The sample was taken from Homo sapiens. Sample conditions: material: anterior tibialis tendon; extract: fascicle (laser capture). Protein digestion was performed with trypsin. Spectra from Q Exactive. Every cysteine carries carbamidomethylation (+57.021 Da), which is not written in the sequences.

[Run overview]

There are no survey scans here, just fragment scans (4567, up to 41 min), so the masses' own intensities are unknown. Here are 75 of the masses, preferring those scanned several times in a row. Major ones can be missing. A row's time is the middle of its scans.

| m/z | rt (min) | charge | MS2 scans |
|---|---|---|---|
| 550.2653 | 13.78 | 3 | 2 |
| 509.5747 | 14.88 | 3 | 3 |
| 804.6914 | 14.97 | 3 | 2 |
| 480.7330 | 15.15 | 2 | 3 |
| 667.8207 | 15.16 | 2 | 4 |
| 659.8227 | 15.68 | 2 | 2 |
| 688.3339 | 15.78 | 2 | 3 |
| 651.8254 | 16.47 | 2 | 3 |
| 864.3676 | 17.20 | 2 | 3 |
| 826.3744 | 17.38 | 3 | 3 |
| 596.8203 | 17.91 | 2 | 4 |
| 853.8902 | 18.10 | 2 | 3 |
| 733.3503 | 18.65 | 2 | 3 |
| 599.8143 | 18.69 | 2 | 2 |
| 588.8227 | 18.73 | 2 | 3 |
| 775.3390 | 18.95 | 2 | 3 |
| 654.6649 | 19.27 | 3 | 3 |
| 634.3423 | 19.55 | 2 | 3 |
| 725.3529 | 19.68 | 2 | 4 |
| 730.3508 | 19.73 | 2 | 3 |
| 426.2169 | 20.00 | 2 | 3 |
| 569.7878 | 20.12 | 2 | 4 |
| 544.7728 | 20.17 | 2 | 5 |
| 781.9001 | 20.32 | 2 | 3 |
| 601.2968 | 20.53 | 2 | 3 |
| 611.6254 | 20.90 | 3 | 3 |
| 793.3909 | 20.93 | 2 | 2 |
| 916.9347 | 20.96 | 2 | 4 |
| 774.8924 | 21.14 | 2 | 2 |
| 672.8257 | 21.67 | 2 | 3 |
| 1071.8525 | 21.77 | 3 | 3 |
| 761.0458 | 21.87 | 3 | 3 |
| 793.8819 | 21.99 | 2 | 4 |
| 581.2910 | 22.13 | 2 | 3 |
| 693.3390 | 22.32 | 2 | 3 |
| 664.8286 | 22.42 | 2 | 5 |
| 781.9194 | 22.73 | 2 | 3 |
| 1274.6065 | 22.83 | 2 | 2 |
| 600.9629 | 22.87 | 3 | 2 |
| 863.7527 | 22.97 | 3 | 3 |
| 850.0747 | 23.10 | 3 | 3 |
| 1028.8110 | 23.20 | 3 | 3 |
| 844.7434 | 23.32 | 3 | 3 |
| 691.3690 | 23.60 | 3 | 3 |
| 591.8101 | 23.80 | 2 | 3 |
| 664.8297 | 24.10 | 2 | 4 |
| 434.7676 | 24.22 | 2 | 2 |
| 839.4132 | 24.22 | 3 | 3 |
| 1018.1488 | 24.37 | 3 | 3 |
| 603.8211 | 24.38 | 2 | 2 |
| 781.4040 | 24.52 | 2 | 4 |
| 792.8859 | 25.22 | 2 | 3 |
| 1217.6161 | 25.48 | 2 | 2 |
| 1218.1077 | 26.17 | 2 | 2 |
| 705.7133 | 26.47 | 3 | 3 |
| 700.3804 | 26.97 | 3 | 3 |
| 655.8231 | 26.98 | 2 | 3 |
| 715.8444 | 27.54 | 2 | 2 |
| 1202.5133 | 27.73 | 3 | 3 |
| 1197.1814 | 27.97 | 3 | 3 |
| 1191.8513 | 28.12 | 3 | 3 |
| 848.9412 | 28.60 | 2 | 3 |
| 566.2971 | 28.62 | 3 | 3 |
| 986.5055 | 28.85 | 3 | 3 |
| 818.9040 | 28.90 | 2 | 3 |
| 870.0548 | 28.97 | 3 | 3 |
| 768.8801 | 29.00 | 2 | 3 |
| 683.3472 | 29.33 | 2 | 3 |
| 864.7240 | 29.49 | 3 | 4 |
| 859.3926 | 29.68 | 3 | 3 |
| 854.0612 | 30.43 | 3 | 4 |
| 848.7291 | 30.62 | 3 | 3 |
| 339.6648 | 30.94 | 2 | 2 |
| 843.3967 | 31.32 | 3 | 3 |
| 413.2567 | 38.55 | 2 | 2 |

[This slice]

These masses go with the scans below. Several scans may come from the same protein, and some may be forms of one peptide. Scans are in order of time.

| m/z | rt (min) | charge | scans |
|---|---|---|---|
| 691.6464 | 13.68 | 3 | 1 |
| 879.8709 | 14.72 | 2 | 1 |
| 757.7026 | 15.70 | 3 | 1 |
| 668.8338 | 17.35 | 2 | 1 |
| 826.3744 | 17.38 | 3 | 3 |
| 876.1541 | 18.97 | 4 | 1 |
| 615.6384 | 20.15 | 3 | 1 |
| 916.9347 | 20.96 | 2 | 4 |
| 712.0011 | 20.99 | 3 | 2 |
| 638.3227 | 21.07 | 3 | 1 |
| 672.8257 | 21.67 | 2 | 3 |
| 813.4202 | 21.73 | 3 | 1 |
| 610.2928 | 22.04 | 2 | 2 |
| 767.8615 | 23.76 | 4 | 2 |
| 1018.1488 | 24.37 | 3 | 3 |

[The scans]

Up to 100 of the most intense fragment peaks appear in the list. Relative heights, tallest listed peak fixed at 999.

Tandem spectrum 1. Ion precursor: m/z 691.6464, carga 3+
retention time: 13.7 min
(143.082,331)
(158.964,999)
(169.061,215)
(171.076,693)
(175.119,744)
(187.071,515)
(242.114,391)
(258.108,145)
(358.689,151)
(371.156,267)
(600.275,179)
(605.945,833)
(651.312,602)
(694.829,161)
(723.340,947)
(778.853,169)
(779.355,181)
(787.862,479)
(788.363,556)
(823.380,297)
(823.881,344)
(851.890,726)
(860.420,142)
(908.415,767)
Peak identities: 175.119 is y1 +R | 358.689 is y7^2+ | 860.420 is y9 +GS | 651.312 is y13^2+ | 694.829 is y14^2+ +S | 723.340 is y15^2+ +G | 787.862 is y16^2+ +E | 823.380 is y17^2+ +A | 851.890 is y18^2+ +G | 908.415 is y19^2+ +P[Oxidation] | 605.945 is y19^3+ | 187.071 is b2 +EG | 258.108 is b3 +A | 371.156 is b4 +P[Oxidation] | 778.853 is y16-H2O^2+ | 779.355 is y16-NH3^2+ | 169.061 is b2-H2O | 143.082 is P[Oxidation]G-CO internal | 171.076 is P[Oxidation]G internal | 242.114 is GAP[Oxidation] internal | 788.363 is y16^2+ isotope | 823.881 is y17^2+ isotope
Candidate sequences:
1) EGAP[Oxidation]GAEGSP[Oxidation]GRDGSP[Oxidation]GAKGDR	moderate

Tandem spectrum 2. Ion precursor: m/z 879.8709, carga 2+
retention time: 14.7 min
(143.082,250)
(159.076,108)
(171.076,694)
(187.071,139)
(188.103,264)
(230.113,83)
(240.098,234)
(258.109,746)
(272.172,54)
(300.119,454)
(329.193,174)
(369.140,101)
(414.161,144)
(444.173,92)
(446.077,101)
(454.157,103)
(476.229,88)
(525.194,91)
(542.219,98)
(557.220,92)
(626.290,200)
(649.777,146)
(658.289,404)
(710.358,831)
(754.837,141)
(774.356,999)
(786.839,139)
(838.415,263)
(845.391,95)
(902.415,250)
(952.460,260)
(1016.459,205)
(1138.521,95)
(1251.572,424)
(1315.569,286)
Peak identities: 272.172 is y2 +PR | 329.193 is y3 +G | 476.229 is y4 +M[Oxidation] | 774.356 is y7 +P[Oxidation]GQ | 845.391 is y8 +A | 902.415 is y9 +G | 1016.459 is y10 +N | 1315.569 is y13 +P[Oxidation]GE | 658.289 is y13^2+ | 786.839 is y16^2+ +P[Oxidation]GS | 187.071 is b2 +GE | 300.119 is b3 +P[Oxidation] | 444.173 is b5 +GS | 557.220 is b6 +P[Oxidation] | 710.358 is y7-CH4SO | 838.415 is y9-CH4SO | 952.460 is y10-CH4SO | 1138.521 is y12-CH4SO | 1251.572 is y13-CH4SO | 626.290 is y13-CH4SO^2+ | 649.777 is y13-NH3^2+ | 754.837 is y16-CH4SO^2+ | 159.076 is a2 | 143.082 is P[Oxidation]G-CO internal | 171.076 is P[Oxidation]G internal | 240.098 is P[Oxidation]GS-H2O internal | 258.109 is P[Oxidation]GS internal | 414.161 is P[Oxidation]GEN internal | 542.219 is P[Oxidation]GENGA internal
Candidate sequences:
1) GEP[Oxidation]GSP[Oxidation]GENGAP[Oxidation]GQM[Oxidation]GPR	moderate

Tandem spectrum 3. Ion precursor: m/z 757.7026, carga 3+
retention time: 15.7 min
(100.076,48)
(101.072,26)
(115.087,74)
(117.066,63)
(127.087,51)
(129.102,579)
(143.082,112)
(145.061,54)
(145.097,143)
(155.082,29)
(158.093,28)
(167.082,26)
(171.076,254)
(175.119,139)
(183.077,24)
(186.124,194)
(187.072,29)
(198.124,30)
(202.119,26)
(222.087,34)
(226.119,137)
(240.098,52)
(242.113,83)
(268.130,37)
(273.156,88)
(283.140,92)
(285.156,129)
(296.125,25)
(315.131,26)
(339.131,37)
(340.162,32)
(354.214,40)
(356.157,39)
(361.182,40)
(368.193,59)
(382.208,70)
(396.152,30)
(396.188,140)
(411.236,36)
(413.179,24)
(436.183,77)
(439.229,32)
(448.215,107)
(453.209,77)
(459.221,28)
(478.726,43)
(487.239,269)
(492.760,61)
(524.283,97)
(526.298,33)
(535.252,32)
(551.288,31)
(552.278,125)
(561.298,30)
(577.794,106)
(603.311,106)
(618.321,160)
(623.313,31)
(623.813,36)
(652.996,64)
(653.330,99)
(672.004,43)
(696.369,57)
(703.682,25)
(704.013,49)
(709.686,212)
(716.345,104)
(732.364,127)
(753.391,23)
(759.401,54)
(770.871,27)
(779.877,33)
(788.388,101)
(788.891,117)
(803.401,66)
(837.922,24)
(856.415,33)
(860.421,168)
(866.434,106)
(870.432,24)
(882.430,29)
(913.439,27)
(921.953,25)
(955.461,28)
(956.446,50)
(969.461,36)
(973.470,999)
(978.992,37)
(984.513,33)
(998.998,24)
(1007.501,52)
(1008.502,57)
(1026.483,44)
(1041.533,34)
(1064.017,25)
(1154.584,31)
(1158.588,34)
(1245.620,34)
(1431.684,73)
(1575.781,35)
Peak identities: 175.119 is y1 +R | 361.182 is y3 +GE | 448.215 is y4 +S | 561.298 is y5 +L | 618.321 is y6 +G | 732.364 is y7 +N | 803.401 is y8 +A | 860.421 is y9 +G | 973.470 is y10 +P[Oxidation] | 487.239 is y10^2+ | 551.288 is y11^2+ +K | 1158.588 is y12 +G | 1245.620 is y13 +S | 623.313 is y13^2+ | 1431.684 is y15 +GE | 716.345 is y15^2+ | 978.992 is y20^2+ | 1007.501 is y21^2+ +G | 672.004 is y21^3+ | 1064.017 is y22^2+ +P[Oxidation] | 709.686 is y22^3+ | 145.061 is b2 +GS | 315.131 is b4 +P[Oxidation]G | 1026.483 is b11 | 158.093 is y1-NH3 | 955.461 is y10-H2O | 956.446 is y10-NH3 | 478.726 is y10-NH3^2+ | 240.098 is b3-H2O | 117.066 is a2 | 242.113 is P[Oxidation]GA internal | 273.156 is SGK internal | 285.156 is QGV internal | 356.157 is GP[Oxidation]QG internal | 413.179 is P[Oxidation]GANG internal | 526.298 is P[Oxidation]QGVK internal | 101.072 is Imm-Q | 623.813 is y13^2+ isotope
Candidate sequences:
1) GSP[Oxidation]GP[Oxidation]QGVKGESGKP[Oxidation]GANGLSGER	low

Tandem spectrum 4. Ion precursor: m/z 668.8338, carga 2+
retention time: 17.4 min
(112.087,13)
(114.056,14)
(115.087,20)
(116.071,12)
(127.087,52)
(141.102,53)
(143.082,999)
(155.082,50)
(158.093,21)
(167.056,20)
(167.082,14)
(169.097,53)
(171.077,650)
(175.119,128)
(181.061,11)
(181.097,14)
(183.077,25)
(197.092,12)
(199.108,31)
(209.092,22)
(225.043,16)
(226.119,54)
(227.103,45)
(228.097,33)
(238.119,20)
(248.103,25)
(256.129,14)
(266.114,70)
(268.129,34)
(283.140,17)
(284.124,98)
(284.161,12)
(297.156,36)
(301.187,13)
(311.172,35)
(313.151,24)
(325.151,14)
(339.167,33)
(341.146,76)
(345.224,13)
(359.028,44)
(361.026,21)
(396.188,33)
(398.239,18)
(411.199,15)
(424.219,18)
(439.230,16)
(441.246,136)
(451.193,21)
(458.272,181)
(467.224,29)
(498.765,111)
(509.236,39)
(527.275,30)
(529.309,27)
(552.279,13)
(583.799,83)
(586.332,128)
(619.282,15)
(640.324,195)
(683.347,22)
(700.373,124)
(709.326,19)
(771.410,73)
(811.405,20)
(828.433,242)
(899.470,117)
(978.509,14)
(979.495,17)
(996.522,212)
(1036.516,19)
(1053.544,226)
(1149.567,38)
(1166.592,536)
Peak identities: 175.119 is y1 +R | 345.224 is y3 +GL | 458.272 is y4 +P[Oxidation] | 529.309 is y5 +A | 586.332 is y6 +G | 700.373 is y7 +N | 771.410 is y8 +A | 828.433 is y9 +G | 899.470 is y10 +A | 996.522 is y11 +P | 498.765 is y11^2+ | 1053.544 is y12 +G | 527.275 is y12^2+ | 1166.592 is y13 +P[Oxidation] | 583.799 is y13^2+ | 640.324 is y14^2+ +P[Oxidation] | 171.077 is b2 +GP[Oxidation] | 284.124 is b3 +P[Oxidation] | 341.146 is b4 +G | 509.236 is b6 +PA | 158.093 is y1-NH3 | 441.246 is y4-NH3 | 683.347 is y7-NH3 | 811.405 is y9-NH3 | 979.495 is y11-NH3 | 1036.516 is y12-NH3 | 1149.567 is y13-NH3 | 266.114 is b3-H2O | 619.282 is b8-H2O | 143.082 is a2 | 256.129 is a3 | 313.151 is a4 | 127.087 is GP-CO internal | 141.102 is PA-CO internal | 155.082 is GP internal | 169.097 is PA internal | 199.108 is P[Oxidation]P[Oxidation]-CO internal | 226.119 is GPA internal | 227.103 is P[Oxidation]P[Oxidation] internal | 268.129 is P[Oxidation]GP internal | 283.140 is GPAG internal | 284.161 is P[Oxidation]GL internal | 297.156 is PAGA internal | 339.167 is P[Oxidation]GPA internal | 396.188 is P[Oxidation]GPAG internal | 411.199 is PAGAN internal | 467.224 is P[Oxidation]GPAGA internal | 112.087 is Imm-R-NH3
Candidate sequences:
1) GP[Oxidation]P[Oxidation]GPAGANGAP[Oxidation]GLR	high

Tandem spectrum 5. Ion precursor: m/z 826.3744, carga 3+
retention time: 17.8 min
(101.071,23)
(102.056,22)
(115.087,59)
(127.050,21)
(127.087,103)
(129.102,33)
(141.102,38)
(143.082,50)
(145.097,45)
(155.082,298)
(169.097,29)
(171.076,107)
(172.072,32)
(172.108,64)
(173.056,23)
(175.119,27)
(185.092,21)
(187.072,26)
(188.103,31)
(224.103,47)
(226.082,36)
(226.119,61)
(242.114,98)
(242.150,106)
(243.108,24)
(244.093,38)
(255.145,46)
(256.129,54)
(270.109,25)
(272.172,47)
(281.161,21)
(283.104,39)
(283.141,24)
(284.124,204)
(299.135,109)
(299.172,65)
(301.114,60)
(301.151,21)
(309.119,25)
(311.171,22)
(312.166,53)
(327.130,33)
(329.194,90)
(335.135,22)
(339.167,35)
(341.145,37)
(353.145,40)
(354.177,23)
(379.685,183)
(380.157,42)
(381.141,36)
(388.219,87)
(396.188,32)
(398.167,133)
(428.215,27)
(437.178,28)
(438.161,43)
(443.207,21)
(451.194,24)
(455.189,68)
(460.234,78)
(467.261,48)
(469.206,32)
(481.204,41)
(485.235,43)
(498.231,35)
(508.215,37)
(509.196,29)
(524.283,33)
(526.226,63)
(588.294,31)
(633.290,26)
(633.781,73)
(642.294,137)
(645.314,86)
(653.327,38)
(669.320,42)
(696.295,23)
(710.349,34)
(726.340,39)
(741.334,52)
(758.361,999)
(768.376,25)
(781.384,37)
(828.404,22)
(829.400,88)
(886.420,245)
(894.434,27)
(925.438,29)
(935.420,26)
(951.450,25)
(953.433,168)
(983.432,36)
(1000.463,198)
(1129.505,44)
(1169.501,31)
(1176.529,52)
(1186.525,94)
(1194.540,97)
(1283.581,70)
Peak identities: no assignments
Candidate sequences: no confident match

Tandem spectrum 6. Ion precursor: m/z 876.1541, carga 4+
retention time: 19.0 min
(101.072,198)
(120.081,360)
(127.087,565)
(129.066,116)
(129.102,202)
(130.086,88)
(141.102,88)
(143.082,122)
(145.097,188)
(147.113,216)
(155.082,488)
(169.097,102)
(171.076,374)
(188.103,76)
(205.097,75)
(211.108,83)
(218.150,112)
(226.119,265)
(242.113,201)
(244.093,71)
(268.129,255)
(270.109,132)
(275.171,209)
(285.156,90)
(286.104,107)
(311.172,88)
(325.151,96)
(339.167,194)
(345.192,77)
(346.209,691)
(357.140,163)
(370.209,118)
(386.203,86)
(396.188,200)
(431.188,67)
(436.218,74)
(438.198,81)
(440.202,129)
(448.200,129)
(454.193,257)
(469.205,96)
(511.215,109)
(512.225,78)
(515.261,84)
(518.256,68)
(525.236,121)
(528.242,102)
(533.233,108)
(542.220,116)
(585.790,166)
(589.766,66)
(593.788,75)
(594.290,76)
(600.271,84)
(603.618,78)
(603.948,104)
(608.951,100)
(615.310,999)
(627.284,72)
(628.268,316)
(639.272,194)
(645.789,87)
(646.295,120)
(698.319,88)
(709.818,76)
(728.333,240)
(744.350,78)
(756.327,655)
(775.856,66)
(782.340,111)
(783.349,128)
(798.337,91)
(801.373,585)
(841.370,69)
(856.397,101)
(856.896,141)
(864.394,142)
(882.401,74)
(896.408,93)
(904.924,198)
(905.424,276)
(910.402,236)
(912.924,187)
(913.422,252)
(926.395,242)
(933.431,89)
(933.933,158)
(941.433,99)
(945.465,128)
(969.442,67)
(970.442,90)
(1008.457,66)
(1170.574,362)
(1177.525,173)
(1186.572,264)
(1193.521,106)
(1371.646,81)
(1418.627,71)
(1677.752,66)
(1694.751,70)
Peak identities: no assignments
Candidate sequences: unassigned

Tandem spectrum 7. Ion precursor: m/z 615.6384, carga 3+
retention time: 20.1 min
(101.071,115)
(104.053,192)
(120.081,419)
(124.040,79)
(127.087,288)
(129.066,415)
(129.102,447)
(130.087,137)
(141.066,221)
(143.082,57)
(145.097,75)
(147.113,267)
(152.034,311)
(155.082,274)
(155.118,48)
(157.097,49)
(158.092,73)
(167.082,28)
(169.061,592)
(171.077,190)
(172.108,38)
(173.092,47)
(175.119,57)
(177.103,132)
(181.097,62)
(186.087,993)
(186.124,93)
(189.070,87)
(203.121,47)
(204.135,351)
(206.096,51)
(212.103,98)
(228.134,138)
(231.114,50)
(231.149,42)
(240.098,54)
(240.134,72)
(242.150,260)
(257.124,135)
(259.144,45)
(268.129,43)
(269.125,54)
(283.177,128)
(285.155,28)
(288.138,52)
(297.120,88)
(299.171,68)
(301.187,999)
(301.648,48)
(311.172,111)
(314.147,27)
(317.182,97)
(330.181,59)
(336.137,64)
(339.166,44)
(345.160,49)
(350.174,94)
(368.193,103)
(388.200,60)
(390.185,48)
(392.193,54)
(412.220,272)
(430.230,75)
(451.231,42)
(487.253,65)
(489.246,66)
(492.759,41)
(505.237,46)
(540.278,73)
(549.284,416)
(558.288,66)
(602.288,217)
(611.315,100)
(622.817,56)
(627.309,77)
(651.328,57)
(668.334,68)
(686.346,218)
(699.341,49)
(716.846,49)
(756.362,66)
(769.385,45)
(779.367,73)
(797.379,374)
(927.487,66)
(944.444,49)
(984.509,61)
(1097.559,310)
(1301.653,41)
Peak identities: 147.113 is y1 +K | 204.135 is y2 +G | 301.187 is y3 +P | 430.230 is y4 +E | 487.253 is y5 +G | 558.288 is y6 +A | 686.346 is y8 +GA | 927.487 is y10 +P[Oxidation]K | 984.509 is y11 +G | 492.759 is y11^2+ | 1097.559 is y12 +P[Oxidation] | 549.284 is y12^2+ | 622.817 is y13^2+ +F | 1301.653 is y14 +G | 651.328 is y14^2+ | 716.846 is y15^2+ +M | 186.087 is b2 +GQ | 257.124 is b3 +A | 314.147 is b4 +G | 129.102 is y1-H2O | 130.087 is y1-NH3 | 186.124 is y2-H2O | 283.177 is y3-H2O | 412.220 is y4-H2O | 540.278 is y6-H2O | 611.315 is y7-H2O | 668.334 is y8-H2O | 169.061 is b2-NH3 | 240.098 is b3-NH3 | 297.120 is b4-NH3 | 699.341 is b16-H2O^2+ | 158.092 is a2 | 127.087 is PG-CO internal | 129.066 is AG internal | 143.082 is AA internal | 155.082 is PG internal | 157.097 is GV internal | 171.077 is P[Oxidation]G internal | 189.070 is MG internal | 203.121 is VM-CO internal | 228.134 is AGV internal | 231.114 is VM internal | 242.150 is P[Oxidation]K internal | 288.138 is GVM internal | 299.171 is GP[Oxidation]K internal | 336.137 is MGF internal | 345.160 is GVMG internal | 101.071 is Imm-Q | 104.053 is Imm-M | 120.081 is Imm-F
Candidate sequences:
1) GQAGVMGFP[Oxidation]GP[Oxidation]KGAAGEPGK	moderate

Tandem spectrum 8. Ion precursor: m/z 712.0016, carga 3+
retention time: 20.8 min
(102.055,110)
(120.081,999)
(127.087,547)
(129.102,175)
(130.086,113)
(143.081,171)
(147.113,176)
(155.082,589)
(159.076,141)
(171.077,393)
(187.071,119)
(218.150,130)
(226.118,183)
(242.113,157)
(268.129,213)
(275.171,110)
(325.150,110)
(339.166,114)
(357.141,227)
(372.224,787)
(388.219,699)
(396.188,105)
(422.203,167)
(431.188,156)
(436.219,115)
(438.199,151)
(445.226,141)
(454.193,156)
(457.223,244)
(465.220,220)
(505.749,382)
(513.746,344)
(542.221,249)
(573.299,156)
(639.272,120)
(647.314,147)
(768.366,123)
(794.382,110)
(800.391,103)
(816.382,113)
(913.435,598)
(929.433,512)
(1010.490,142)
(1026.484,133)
Peak identities: 147.113 is y1 +K | 218.150 is y2 +A | 275.171 is y3 +G | 388.219 is y4 +P[Oxidation] | 573.299 is y6 +GQ | 816.382 is y9 +GAD | 929.433 is y10 +P[Oxidation] | 465.220 is y10^2+ | 1026.484 is y11 +P | 513.746 is y11^2+ | 187.071 is b2 +GE | 357.141 is b4 +P[Oxidation]G | 454.193 is b5 +P | 129.102 is y1-H2O | 130.086 is y1-NH3 | 159.076 is a2 | 226.118 is GPA internal | 242.113 is P[Oxidation]GA internal | 268.129 is P[Oxidation]GP internal | 325.150 is GPP[Oxidation]G internal | 339.166 is AGPP[Oxidation] internal | 422.203 is P[Oxidation]GPPG internal | 542.221 is P[Oxidation]GADGQ internal | 102.055 is Imm-E | 120.081 is Imm-F
Candidate sequences:
1) GEP[Oxidation]GPPGPAGFAGPP[Oxidation]GADGQP[Oxidation]GAK	very low
2) GEP[Oxidation]GPP[Oxidation]GPAGFAGPPGADGQP[Oxidation]GAK	very low
Too few site-determining ions to place the modification firmly.

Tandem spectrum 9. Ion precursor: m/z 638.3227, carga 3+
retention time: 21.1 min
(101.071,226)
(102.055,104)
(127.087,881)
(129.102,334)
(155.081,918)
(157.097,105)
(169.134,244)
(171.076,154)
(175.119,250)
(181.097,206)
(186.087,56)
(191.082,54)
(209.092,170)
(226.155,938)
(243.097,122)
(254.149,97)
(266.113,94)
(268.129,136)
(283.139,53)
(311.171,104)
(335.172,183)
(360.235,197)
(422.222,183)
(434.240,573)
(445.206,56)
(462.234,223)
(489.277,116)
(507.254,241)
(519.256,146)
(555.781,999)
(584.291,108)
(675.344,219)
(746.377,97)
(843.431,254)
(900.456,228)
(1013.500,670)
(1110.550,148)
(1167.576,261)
Peak identities: 175.119 is y1 +R | 746.377 is y7 | 900.456 is y9 +PG | 186.087 is b2 +GQ | 1013.500 is b11 | 1110.550 is b12 +P | 1167.576 is b13 +G | 519.256 is y11-NH3^2+ | 101.071 is Imm-Q | 102.055 is Imm-E
Candidate sequences:
1) GQTGFPGLTGPPGSQGELGR	high

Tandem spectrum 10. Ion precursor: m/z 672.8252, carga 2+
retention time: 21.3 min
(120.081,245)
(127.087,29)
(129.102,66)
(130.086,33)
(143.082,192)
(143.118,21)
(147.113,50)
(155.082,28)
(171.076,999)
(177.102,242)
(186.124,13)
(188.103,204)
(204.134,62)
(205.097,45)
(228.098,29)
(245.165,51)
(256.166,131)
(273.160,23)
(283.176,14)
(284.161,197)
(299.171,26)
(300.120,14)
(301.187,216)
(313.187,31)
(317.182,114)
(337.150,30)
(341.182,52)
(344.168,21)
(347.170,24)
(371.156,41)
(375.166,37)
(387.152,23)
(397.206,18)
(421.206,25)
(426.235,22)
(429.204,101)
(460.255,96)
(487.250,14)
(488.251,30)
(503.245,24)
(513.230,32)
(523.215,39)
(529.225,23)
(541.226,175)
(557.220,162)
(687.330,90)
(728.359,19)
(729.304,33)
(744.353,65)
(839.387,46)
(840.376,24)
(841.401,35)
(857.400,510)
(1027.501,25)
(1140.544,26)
Peak identities: 147.113 is y1 +K | 204.134 is y2 +G | 317.182 is y3 +P[Oxidation] | 503.245 is y5 +GE | 687.330 is y7 +PS | 344.168 is y7^2+ | 744.353 is y8 +G | 857.400 is y9 +P[Oxidation] | 429.204 is y9^2+ | 1027.501 is y11 +GL | 1140.544 is y12 +P[Oxidation] | 205.097 is b2 +GF | 375.166 is b4 +P[Oxidation]G | 488.251 is b5 +L | 129.102 is y1-H2O | 130.086 is y1-NH3 | 186.124 is y2-H2O | 299.171 is y3-H2O | 839.387 is y9-H2O | 840.376 is y9-NH3 | 177.102 is a2 | 347.170 is a4 | 460.255 is a5 | 284.161 is P[Oxidation]GL internal | 300.120 is GEP[Oxidation] internal | 341.182 is GLP[Oxidation]G internal | 371.156 is PSGE internal | 387.152 is SGEP[Oxidation] internal | 397.206 is P[Oxidation]GLP[Oxidation] internal | 541.226 is P[Oxidation]GPSGE internal | 120.081 is Imm-F
Candidate sequences:
1) GFP[Oxidation]GLP[Oxidation]GPSGEP[Oxidation]GK	moderate

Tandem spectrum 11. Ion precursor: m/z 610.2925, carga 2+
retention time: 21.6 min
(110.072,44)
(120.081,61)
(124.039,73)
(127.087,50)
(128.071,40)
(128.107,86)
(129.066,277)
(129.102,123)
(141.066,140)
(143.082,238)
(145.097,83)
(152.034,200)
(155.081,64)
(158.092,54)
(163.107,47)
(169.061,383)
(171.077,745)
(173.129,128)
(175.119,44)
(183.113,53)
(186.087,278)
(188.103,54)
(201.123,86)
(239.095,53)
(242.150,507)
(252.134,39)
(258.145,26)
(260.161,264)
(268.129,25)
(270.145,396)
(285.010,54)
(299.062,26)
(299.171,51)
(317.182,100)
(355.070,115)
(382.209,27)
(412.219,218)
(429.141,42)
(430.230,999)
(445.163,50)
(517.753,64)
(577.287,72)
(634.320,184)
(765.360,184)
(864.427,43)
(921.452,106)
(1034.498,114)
Peak identities: 260.161 is y2 +P[Oxidation]K | 317.182 is y3 +G | 430.230 is y4 +P[Oxidation] | 634.320 is y6 +GF | 765.360 is y7 +M | 864.427 is y8 +V | 921.452 is y9 +G | 1034.498 is y10 +P[Oxidation] | 517.753 is y10^2+ | 186.087 is b2 +GQ | 129.102 is y1-H2O | 242.150 is y2-H2O | 299.171 is y3-H2O | 412.219 is y4-H2O | 169.061 is b2-NH3 | 158.092 is a2 | 143.082 is P[Oxidation]G-CO internal | 171.077 is P[Oxidation]G internal | 270.145 is P[Oxidation]GV internal | 120.081 is Imm-F
Candidate sequences:
1) GQP[Oxidation]GVMGFP[Oxidation]GP[Oxidation]K	moderate

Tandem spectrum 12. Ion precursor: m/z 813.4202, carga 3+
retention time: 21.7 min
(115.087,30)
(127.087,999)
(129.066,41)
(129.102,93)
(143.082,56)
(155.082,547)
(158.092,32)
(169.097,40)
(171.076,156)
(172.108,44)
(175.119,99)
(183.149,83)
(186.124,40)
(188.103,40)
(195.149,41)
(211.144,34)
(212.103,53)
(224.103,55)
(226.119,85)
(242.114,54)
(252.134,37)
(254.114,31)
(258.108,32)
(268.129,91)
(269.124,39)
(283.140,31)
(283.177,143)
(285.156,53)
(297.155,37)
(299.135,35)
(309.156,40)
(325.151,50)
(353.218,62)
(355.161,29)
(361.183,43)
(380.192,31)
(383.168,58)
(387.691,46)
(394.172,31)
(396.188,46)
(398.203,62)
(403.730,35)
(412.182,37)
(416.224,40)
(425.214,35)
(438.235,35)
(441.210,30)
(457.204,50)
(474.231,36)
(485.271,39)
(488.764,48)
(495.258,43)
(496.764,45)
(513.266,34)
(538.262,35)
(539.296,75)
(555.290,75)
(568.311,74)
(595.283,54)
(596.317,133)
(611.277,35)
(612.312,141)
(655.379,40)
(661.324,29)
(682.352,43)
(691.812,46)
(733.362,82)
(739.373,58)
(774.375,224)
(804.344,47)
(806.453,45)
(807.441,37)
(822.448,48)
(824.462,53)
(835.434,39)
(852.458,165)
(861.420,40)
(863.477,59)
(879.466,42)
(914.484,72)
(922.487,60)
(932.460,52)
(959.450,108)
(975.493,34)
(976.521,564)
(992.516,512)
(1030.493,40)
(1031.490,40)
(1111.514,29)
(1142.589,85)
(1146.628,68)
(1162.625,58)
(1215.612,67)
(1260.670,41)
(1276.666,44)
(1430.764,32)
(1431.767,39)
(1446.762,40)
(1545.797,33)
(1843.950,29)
Peak identities: 175.119 is y1 +R | 539.296 is y5 | 596.317 is y6 +G | 806.453 is y8 +PI | 403.730 is y8^2+ | 863.477 is y9 +G | 976.521 is y10 +P[Oxidation] | 488.764 is y10^2+ | 1146.628 is y12 +GL | 1260.670 is y13 +N | 1430.764 is y15 +GL | 1545.797 is y16 +D | 914.484 is y19^2+ +PGK | 1142.589 is y25^2+ | 155.082 is b2 +GP | 268.129 is b3 +P[Oxidation] | 325.151 is b4 +G | 412.182 is b5 +S | 611.277 is b8 +AGA | 158.092 is y1-NH3 | 425.214 is y4-NH3 | 394.172 is b5-H2O | 127.087 is a2 | 297.155 is a4 | 129.066 is AG internal | 143.082 is P[Oxidation]G-CO internal | 169.097 is AP internal | 171.076 is P[Oxidation]G internal | 183.149 is PI-CO internal | 186.124 is GK internal | 211.144 is PI internal | 226.119 is GAP internal | 258.108 is P[Oxidation]GS internal | 283.140 is GAPG internal | 283.177 is PGK internal | 285.156 is GLN internal | 355.161 is PP[Oxidation]GS internal | 398.203 is PGKD internal | 438.235 is P[Oxidation]GPIG internal | 457.204 is P[Oxidation]GSAGA internal | 568.311 is PGKDGL internal | 1431.767 is y15 isotope
Candidate sequences:
1) GPP[Oxidation]GSAGAPGKDGLNGLP[Oxidation]GPIGPP[Oxidation]GPR	very low
2) GPP[Oxidation]GSAGAPGKDGLNGLPGPIGPP[Oxidation]GP[Oxidation]R	very low
3) GPPGSAGAPGKDGLNGLP[Oxidation]GPIGPP[Oxidation]GP[Oxidation]R	very low
4) GPP[Oxidation]GSAGAPGKDGLNGLPGPIGP[Oxidation]P[Oxidation]GPR	very low
Too few site-determining ions to place the modification firmly.

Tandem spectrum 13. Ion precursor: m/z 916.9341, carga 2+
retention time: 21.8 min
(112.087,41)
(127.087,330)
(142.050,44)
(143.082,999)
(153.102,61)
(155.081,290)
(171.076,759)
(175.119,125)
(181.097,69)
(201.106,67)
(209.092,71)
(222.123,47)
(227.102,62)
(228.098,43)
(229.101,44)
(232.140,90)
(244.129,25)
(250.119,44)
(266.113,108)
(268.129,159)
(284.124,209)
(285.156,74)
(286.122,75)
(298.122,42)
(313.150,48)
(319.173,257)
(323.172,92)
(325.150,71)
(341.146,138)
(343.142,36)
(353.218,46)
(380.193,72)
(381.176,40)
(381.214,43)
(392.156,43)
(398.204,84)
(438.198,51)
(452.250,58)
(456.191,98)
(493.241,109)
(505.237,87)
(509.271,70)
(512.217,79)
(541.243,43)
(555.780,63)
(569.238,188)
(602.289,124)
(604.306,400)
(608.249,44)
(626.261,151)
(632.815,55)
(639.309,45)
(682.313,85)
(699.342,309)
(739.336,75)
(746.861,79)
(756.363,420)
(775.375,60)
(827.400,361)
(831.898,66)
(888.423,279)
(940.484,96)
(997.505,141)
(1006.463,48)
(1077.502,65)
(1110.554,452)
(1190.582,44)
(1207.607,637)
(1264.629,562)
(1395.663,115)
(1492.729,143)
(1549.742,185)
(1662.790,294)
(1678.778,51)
Peak identities: 175.119 is y1 +R | 232.140 is y2 +G | 319.173 is y3 +S | 505.237 is y5 +GE | 602.289 is y6 +P | 699.342 is y7 +P | 756.363 is y8 +G | 827.400 is y9 +A | 940.484 is y10 +L | 997.505 is y11 +G | 1110.554 is y12 +P[Oxidation] | 555.780 is y12^2+ | 1207.607 is y13 +P | 604.306 is y13^2+ | 1264.629 is y14 +G | 632.815 is y14^2+ | 1395.663 is y15 +M | 1492.729 is y16 +P | 746.861 is y16^2+ | 1549.742 is y17 +G | 775.375 is y17^2+ | 1662.790 is y18 +P[Oxidation] | 831.898 is y18^2+ | 888.423 is y19^2+ +P[Oxidation] | 171.076 is b2 +GP[Oxidation] | 284.124 is b3 +P[Oxidation] | 341.146 is b4 +G | 438.198 is b5 +P | 569.238 is b6 +M | 626.261 is b7 +G | 1006.463 is b11 | 1077.502 is b12 +A | 682.313 is y7-NH3 | 739.336 is y8-NH3 | 1190.582 is y13-NH3 | 266.113 is b3-H2O | 608.249 is b7-H2O | 143.082 is a2 | 313.150 is a4 | 541.243 is a6 | 127.087 is GP-CO internal | 155.081 is GP internal | 201.106 is PM-CO internal | 227.102 is P[Oxidation]P[Oxidation] internal | 229.101 is PM internal | 268.129 is P[Oxidation]GP internal | 286.122 is GPM internal | 323.172 is AGPP internal | 325.150 is GPP[Oxidation]G internal | 343.142 is GPMG internal | 381.176 is P[Oxidation]P[Oxidation]GP internal | 381.214 is PP[Oxidation]GL internal | 452.250 is PP[Oxidation]GLA internal | 456.191 is P[Oxidation]GPMG internal | 509.271 is PP[Oxidation]GLAG internal | 512.217 is P[Oxidation]P[Oxidation]GPM internal | 112.087 is Imm-R-NH3
Candidate sequences:
1) GP[Oxidation]P[Oxidation]GPMGPP[Oxidation]GLAGPPGESGR	low
2) GP[Oxidation]P[Oxidation]GPMGPP[Oxidation]GIAGPPGESGR	low
These differ only by I and L, which have the same mass.

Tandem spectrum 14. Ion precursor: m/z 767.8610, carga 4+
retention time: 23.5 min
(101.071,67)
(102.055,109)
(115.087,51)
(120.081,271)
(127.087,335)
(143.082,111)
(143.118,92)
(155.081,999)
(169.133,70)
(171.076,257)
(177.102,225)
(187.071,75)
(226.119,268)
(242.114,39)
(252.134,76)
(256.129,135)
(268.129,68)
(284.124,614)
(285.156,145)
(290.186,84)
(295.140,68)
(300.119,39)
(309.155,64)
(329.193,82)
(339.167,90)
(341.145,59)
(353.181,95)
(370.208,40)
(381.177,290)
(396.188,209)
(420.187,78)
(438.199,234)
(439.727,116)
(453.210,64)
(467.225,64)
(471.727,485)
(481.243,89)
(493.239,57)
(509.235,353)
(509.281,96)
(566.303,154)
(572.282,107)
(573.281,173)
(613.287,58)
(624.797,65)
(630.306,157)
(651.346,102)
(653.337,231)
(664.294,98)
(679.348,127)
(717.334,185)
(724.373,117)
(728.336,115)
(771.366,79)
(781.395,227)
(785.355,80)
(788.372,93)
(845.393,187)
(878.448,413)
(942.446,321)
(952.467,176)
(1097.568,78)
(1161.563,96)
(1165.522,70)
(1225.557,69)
Peak identities: 329.193 is y3 +GPR | 573.281 is y5 +PM[Oxidation] | 630.306 is y6 +G | 717.334 is y7 +S | 788.372 is y8 +A | 845.393 is y9 +G | 942.446 is y10 +P | 471.727 is y10^2+ | 1225.557 is y13 +PGE | 613.287 is y13^2+ | 509.281 is y5-CH4SO | 566.303 is y6-CH4SO | 653.337 is y7-CH4SO | 724.373 is y8-CH4SO | 781.395 is y9-CH4SO | 878.448 is y10-CH4SO | 439.727 is y10-CH4SO^2+ | 1161.563 is y13-CH4SO | 143.118 is a2 | 226.119 is PGA internal | 242.114 is P[Oxidation]GA internal | 252.134 is GPP internal | 268.129 is P[Oxidation]GP internal | 284.124 is PGE internal | 309.155 is GPPG internal | 339.167 is PP[Oxidation]GA internal | 341.145 is GEPG internal | 381.177 is P[Oxidation]GPP[Oxidation] internal | 396.188 is P[Oxidation]GPQ internal | 438.199 is P[Oxidation]GPP[Oxidation]G internal | 453.210 is P[Oxidation]GPQG internal | 467.225 is PGASGP internal | 509.235 is P[Oxidation]GPP[Oxidation]GA internal | 101.071 is Imm-Q | 102.055 is Imm-E | 120.081 is Imm-F
Candidate sequences:
1) GLP[Oxidation]GPP[Oxidation]GAP[Oxidation]GPQGFQGPPGEPGEPGASGPM[Oxidation]GPR	very low

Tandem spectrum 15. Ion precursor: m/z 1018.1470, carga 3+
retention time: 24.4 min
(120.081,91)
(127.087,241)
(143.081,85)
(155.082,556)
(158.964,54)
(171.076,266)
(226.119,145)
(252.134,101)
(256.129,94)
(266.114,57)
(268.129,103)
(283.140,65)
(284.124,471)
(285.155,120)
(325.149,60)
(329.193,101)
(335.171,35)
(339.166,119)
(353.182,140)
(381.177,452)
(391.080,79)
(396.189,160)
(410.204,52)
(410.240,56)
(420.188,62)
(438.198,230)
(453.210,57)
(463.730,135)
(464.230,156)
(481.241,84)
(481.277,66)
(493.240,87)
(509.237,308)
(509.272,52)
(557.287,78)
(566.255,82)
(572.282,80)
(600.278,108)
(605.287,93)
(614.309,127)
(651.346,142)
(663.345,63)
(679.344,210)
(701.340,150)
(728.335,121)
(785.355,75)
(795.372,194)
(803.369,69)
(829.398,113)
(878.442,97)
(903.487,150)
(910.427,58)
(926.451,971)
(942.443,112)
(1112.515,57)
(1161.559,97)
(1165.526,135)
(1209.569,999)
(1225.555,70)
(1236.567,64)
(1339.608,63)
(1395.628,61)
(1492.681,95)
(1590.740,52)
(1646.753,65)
Peak identities: 329.193 is y3 +GPR | 557.287 is y5 +PM | 614.309 is y6 +G | 701.340 is y7 +S | 829.398 is y9 +GA | 926.451 is y10 +P | 463.730 is y10^2+ | 1112.515 is y12 +GE | 1209.569 is y13 +P | 605.287 is y13^2+ | 1395.628 is y15 +GE | 1492.681 is y16 +P | 795.372 is y17^2+ +P | 1646.753 is y18 +G | 679.344 is b8 | 651.346 is a8 | 226.119 is PGA internal | 252.134 is GPP internal | 266.114 is PGE-H2O internal | 268.129 is P[Oxidation]GP internal | 283.140 is GPQ internal | 284.124 is PGE internal | 325.149 is GPP[Oxidation]G internal | 339.166 is PP[Oxidation]GA internal | 381.177 is P[Oxidation]GPP[Oxidation] internal | 396.189 is P[Oxidation]GPQ internal | 438.198 is P[Oxidation]GPP[Oxidation]G internal | 453.210 is P[Oxidation]GPQG internal | 509.237 is P[Oxidation]GPP[Oxidation]GA internal | 600.278 is P[Oxidation]GPQGF internal | 120.081 is Imm-F | 464.230 is y10^2+ isotope
Candidate sequences:
1) GLP[Oxidation]GPP[Oxidation]GAP[Oxidation]GPQGFQGPPGEPGEPGASGPMGPR	very low

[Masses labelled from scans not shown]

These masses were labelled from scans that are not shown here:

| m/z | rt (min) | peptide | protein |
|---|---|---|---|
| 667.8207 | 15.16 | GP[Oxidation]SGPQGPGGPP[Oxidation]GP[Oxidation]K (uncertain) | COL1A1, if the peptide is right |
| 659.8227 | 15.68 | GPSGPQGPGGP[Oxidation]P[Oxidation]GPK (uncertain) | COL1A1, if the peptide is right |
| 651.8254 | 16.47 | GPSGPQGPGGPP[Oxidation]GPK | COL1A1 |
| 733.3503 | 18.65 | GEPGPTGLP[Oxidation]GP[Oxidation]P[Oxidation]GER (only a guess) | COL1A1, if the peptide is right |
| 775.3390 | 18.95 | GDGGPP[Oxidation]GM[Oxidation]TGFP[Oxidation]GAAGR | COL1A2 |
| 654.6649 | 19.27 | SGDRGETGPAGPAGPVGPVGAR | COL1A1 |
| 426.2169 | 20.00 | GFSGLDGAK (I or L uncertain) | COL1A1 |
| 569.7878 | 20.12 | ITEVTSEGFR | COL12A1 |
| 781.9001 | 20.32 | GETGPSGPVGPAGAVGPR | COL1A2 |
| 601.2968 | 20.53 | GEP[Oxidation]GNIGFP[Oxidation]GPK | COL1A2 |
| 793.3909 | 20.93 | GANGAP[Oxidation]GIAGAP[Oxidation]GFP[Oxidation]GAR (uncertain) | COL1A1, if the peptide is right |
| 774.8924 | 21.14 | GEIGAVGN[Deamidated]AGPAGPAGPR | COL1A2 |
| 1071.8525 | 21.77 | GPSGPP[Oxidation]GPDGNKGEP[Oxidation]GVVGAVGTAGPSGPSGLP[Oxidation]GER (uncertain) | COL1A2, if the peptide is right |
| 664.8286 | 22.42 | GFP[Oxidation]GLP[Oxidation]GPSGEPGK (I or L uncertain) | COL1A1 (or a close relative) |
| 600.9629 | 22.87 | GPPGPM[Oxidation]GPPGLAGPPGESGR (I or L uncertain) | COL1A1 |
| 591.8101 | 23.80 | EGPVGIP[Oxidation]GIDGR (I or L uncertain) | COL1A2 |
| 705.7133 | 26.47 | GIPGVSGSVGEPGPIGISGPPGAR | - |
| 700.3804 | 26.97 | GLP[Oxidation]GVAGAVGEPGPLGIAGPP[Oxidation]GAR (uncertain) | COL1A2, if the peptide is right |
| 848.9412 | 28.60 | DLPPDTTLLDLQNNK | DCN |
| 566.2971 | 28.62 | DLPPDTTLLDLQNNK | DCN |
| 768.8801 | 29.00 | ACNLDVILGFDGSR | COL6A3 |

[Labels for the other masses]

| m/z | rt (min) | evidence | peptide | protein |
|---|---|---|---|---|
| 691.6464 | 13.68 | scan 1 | EGAP[Oxidation]GAEGSP[Oxidation]GRDGSP[Oxidation]GAKGDR (uncertain) | COL1A1, if the peptide is right |
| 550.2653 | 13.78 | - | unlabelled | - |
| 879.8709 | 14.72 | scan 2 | GEP[Oxidation]GSP[Oxidation]GENGAP[Oxidation]GQM[Oxidation]GPR (uncertain) | COL1A1, if the peptide is right |
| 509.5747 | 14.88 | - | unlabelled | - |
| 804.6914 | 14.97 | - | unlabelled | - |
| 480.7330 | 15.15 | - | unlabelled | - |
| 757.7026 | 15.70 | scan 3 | GSP[Oxidation]GP[Oxidation]QGVKGESGKP[Oxidation]GANGLSGER (only a guess) | COL3A1, if the peptide is right |
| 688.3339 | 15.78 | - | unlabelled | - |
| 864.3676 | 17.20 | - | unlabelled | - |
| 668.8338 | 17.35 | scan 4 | GP[Oxidation]P[Oxidation]GPAGANGAP[Oxidation]GLR | COL3A1 |
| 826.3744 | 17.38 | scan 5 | unlabelled | - |
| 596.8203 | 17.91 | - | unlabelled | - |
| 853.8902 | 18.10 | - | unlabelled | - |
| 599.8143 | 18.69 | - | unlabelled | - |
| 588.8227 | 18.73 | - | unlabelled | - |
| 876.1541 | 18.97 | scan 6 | unlabelled | - |
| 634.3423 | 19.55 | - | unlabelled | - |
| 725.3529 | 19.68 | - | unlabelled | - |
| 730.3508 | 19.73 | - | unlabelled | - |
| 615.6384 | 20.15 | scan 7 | GQAGVMGFP[Oxidation]GP[Oxidation]KGAAGEPGK (uncertain) | COL1A1, if the peptide is right |
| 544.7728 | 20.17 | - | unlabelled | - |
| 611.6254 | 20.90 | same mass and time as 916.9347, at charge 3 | GP[Oxidation]P[Oxidation]GPMGPP[Oxidation]GLAGPPGESGR (I or L uncertain) | COL1A1 |
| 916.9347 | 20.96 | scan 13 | GP[Oxidation]P[Oxidation]GPMGPP[Oxidation]GLAGPPGESGR (I or L uncertain) | COL1A1 |
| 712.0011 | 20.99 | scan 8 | GEP[Oxidation]GPPGPAGFAGPP[Oxidation]GADGQP[Oxidation]GAK (only a guess) | COL1A1, if the peptide is right |
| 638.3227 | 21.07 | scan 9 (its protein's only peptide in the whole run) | GQTGFPGLTGPPGSQGELGR | COL4A2 (rests on one peptide) |
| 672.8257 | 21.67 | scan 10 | GFP[Oxidation]GLP[Oxidation]GPSGEP[Oxidation]GK (uncertain) | COL1A1 (or a close relative), if the peptide is right |
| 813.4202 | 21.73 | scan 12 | GPP[Oxidation]GSAGAPGKDGLNGLP[Oxidation]GPIGPP[Oxidation]GPR (only a guess) | COL1A1, if the peptide is right |
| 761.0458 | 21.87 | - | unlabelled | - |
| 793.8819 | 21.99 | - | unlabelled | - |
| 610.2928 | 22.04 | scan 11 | GQP[Oxidation]GVMGFP[Oxidation]GP[Oxidation]K (uncertain) | COL3A1 (or a close relative), if the peptide is right |
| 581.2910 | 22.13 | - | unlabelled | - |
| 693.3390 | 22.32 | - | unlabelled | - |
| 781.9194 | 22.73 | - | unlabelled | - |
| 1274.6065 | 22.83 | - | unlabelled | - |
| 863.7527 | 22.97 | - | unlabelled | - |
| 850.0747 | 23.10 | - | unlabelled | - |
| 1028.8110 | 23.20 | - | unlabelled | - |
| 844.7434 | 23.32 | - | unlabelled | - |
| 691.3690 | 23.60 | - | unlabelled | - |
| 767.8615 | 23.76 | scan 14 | GLP[Oxidation]GPP[Oxidation]GAP[Oxidation]GPQGFQGPPGEPGEPGASGPM[Oxidation]GPR (only a guess) | COL1A1, if the peptide is right |
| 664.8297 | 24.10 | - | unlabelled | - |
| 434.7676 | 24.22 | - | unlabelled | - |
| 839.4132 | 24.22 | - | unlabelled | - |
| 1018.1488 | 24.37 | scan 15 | GLP[Oxidation]GPP[Oxidation]GAP[Oxidation]GPQGFQGPPGEPGEPGASGPMGPR (only a guess) | COL1A1, if the peptide is right |
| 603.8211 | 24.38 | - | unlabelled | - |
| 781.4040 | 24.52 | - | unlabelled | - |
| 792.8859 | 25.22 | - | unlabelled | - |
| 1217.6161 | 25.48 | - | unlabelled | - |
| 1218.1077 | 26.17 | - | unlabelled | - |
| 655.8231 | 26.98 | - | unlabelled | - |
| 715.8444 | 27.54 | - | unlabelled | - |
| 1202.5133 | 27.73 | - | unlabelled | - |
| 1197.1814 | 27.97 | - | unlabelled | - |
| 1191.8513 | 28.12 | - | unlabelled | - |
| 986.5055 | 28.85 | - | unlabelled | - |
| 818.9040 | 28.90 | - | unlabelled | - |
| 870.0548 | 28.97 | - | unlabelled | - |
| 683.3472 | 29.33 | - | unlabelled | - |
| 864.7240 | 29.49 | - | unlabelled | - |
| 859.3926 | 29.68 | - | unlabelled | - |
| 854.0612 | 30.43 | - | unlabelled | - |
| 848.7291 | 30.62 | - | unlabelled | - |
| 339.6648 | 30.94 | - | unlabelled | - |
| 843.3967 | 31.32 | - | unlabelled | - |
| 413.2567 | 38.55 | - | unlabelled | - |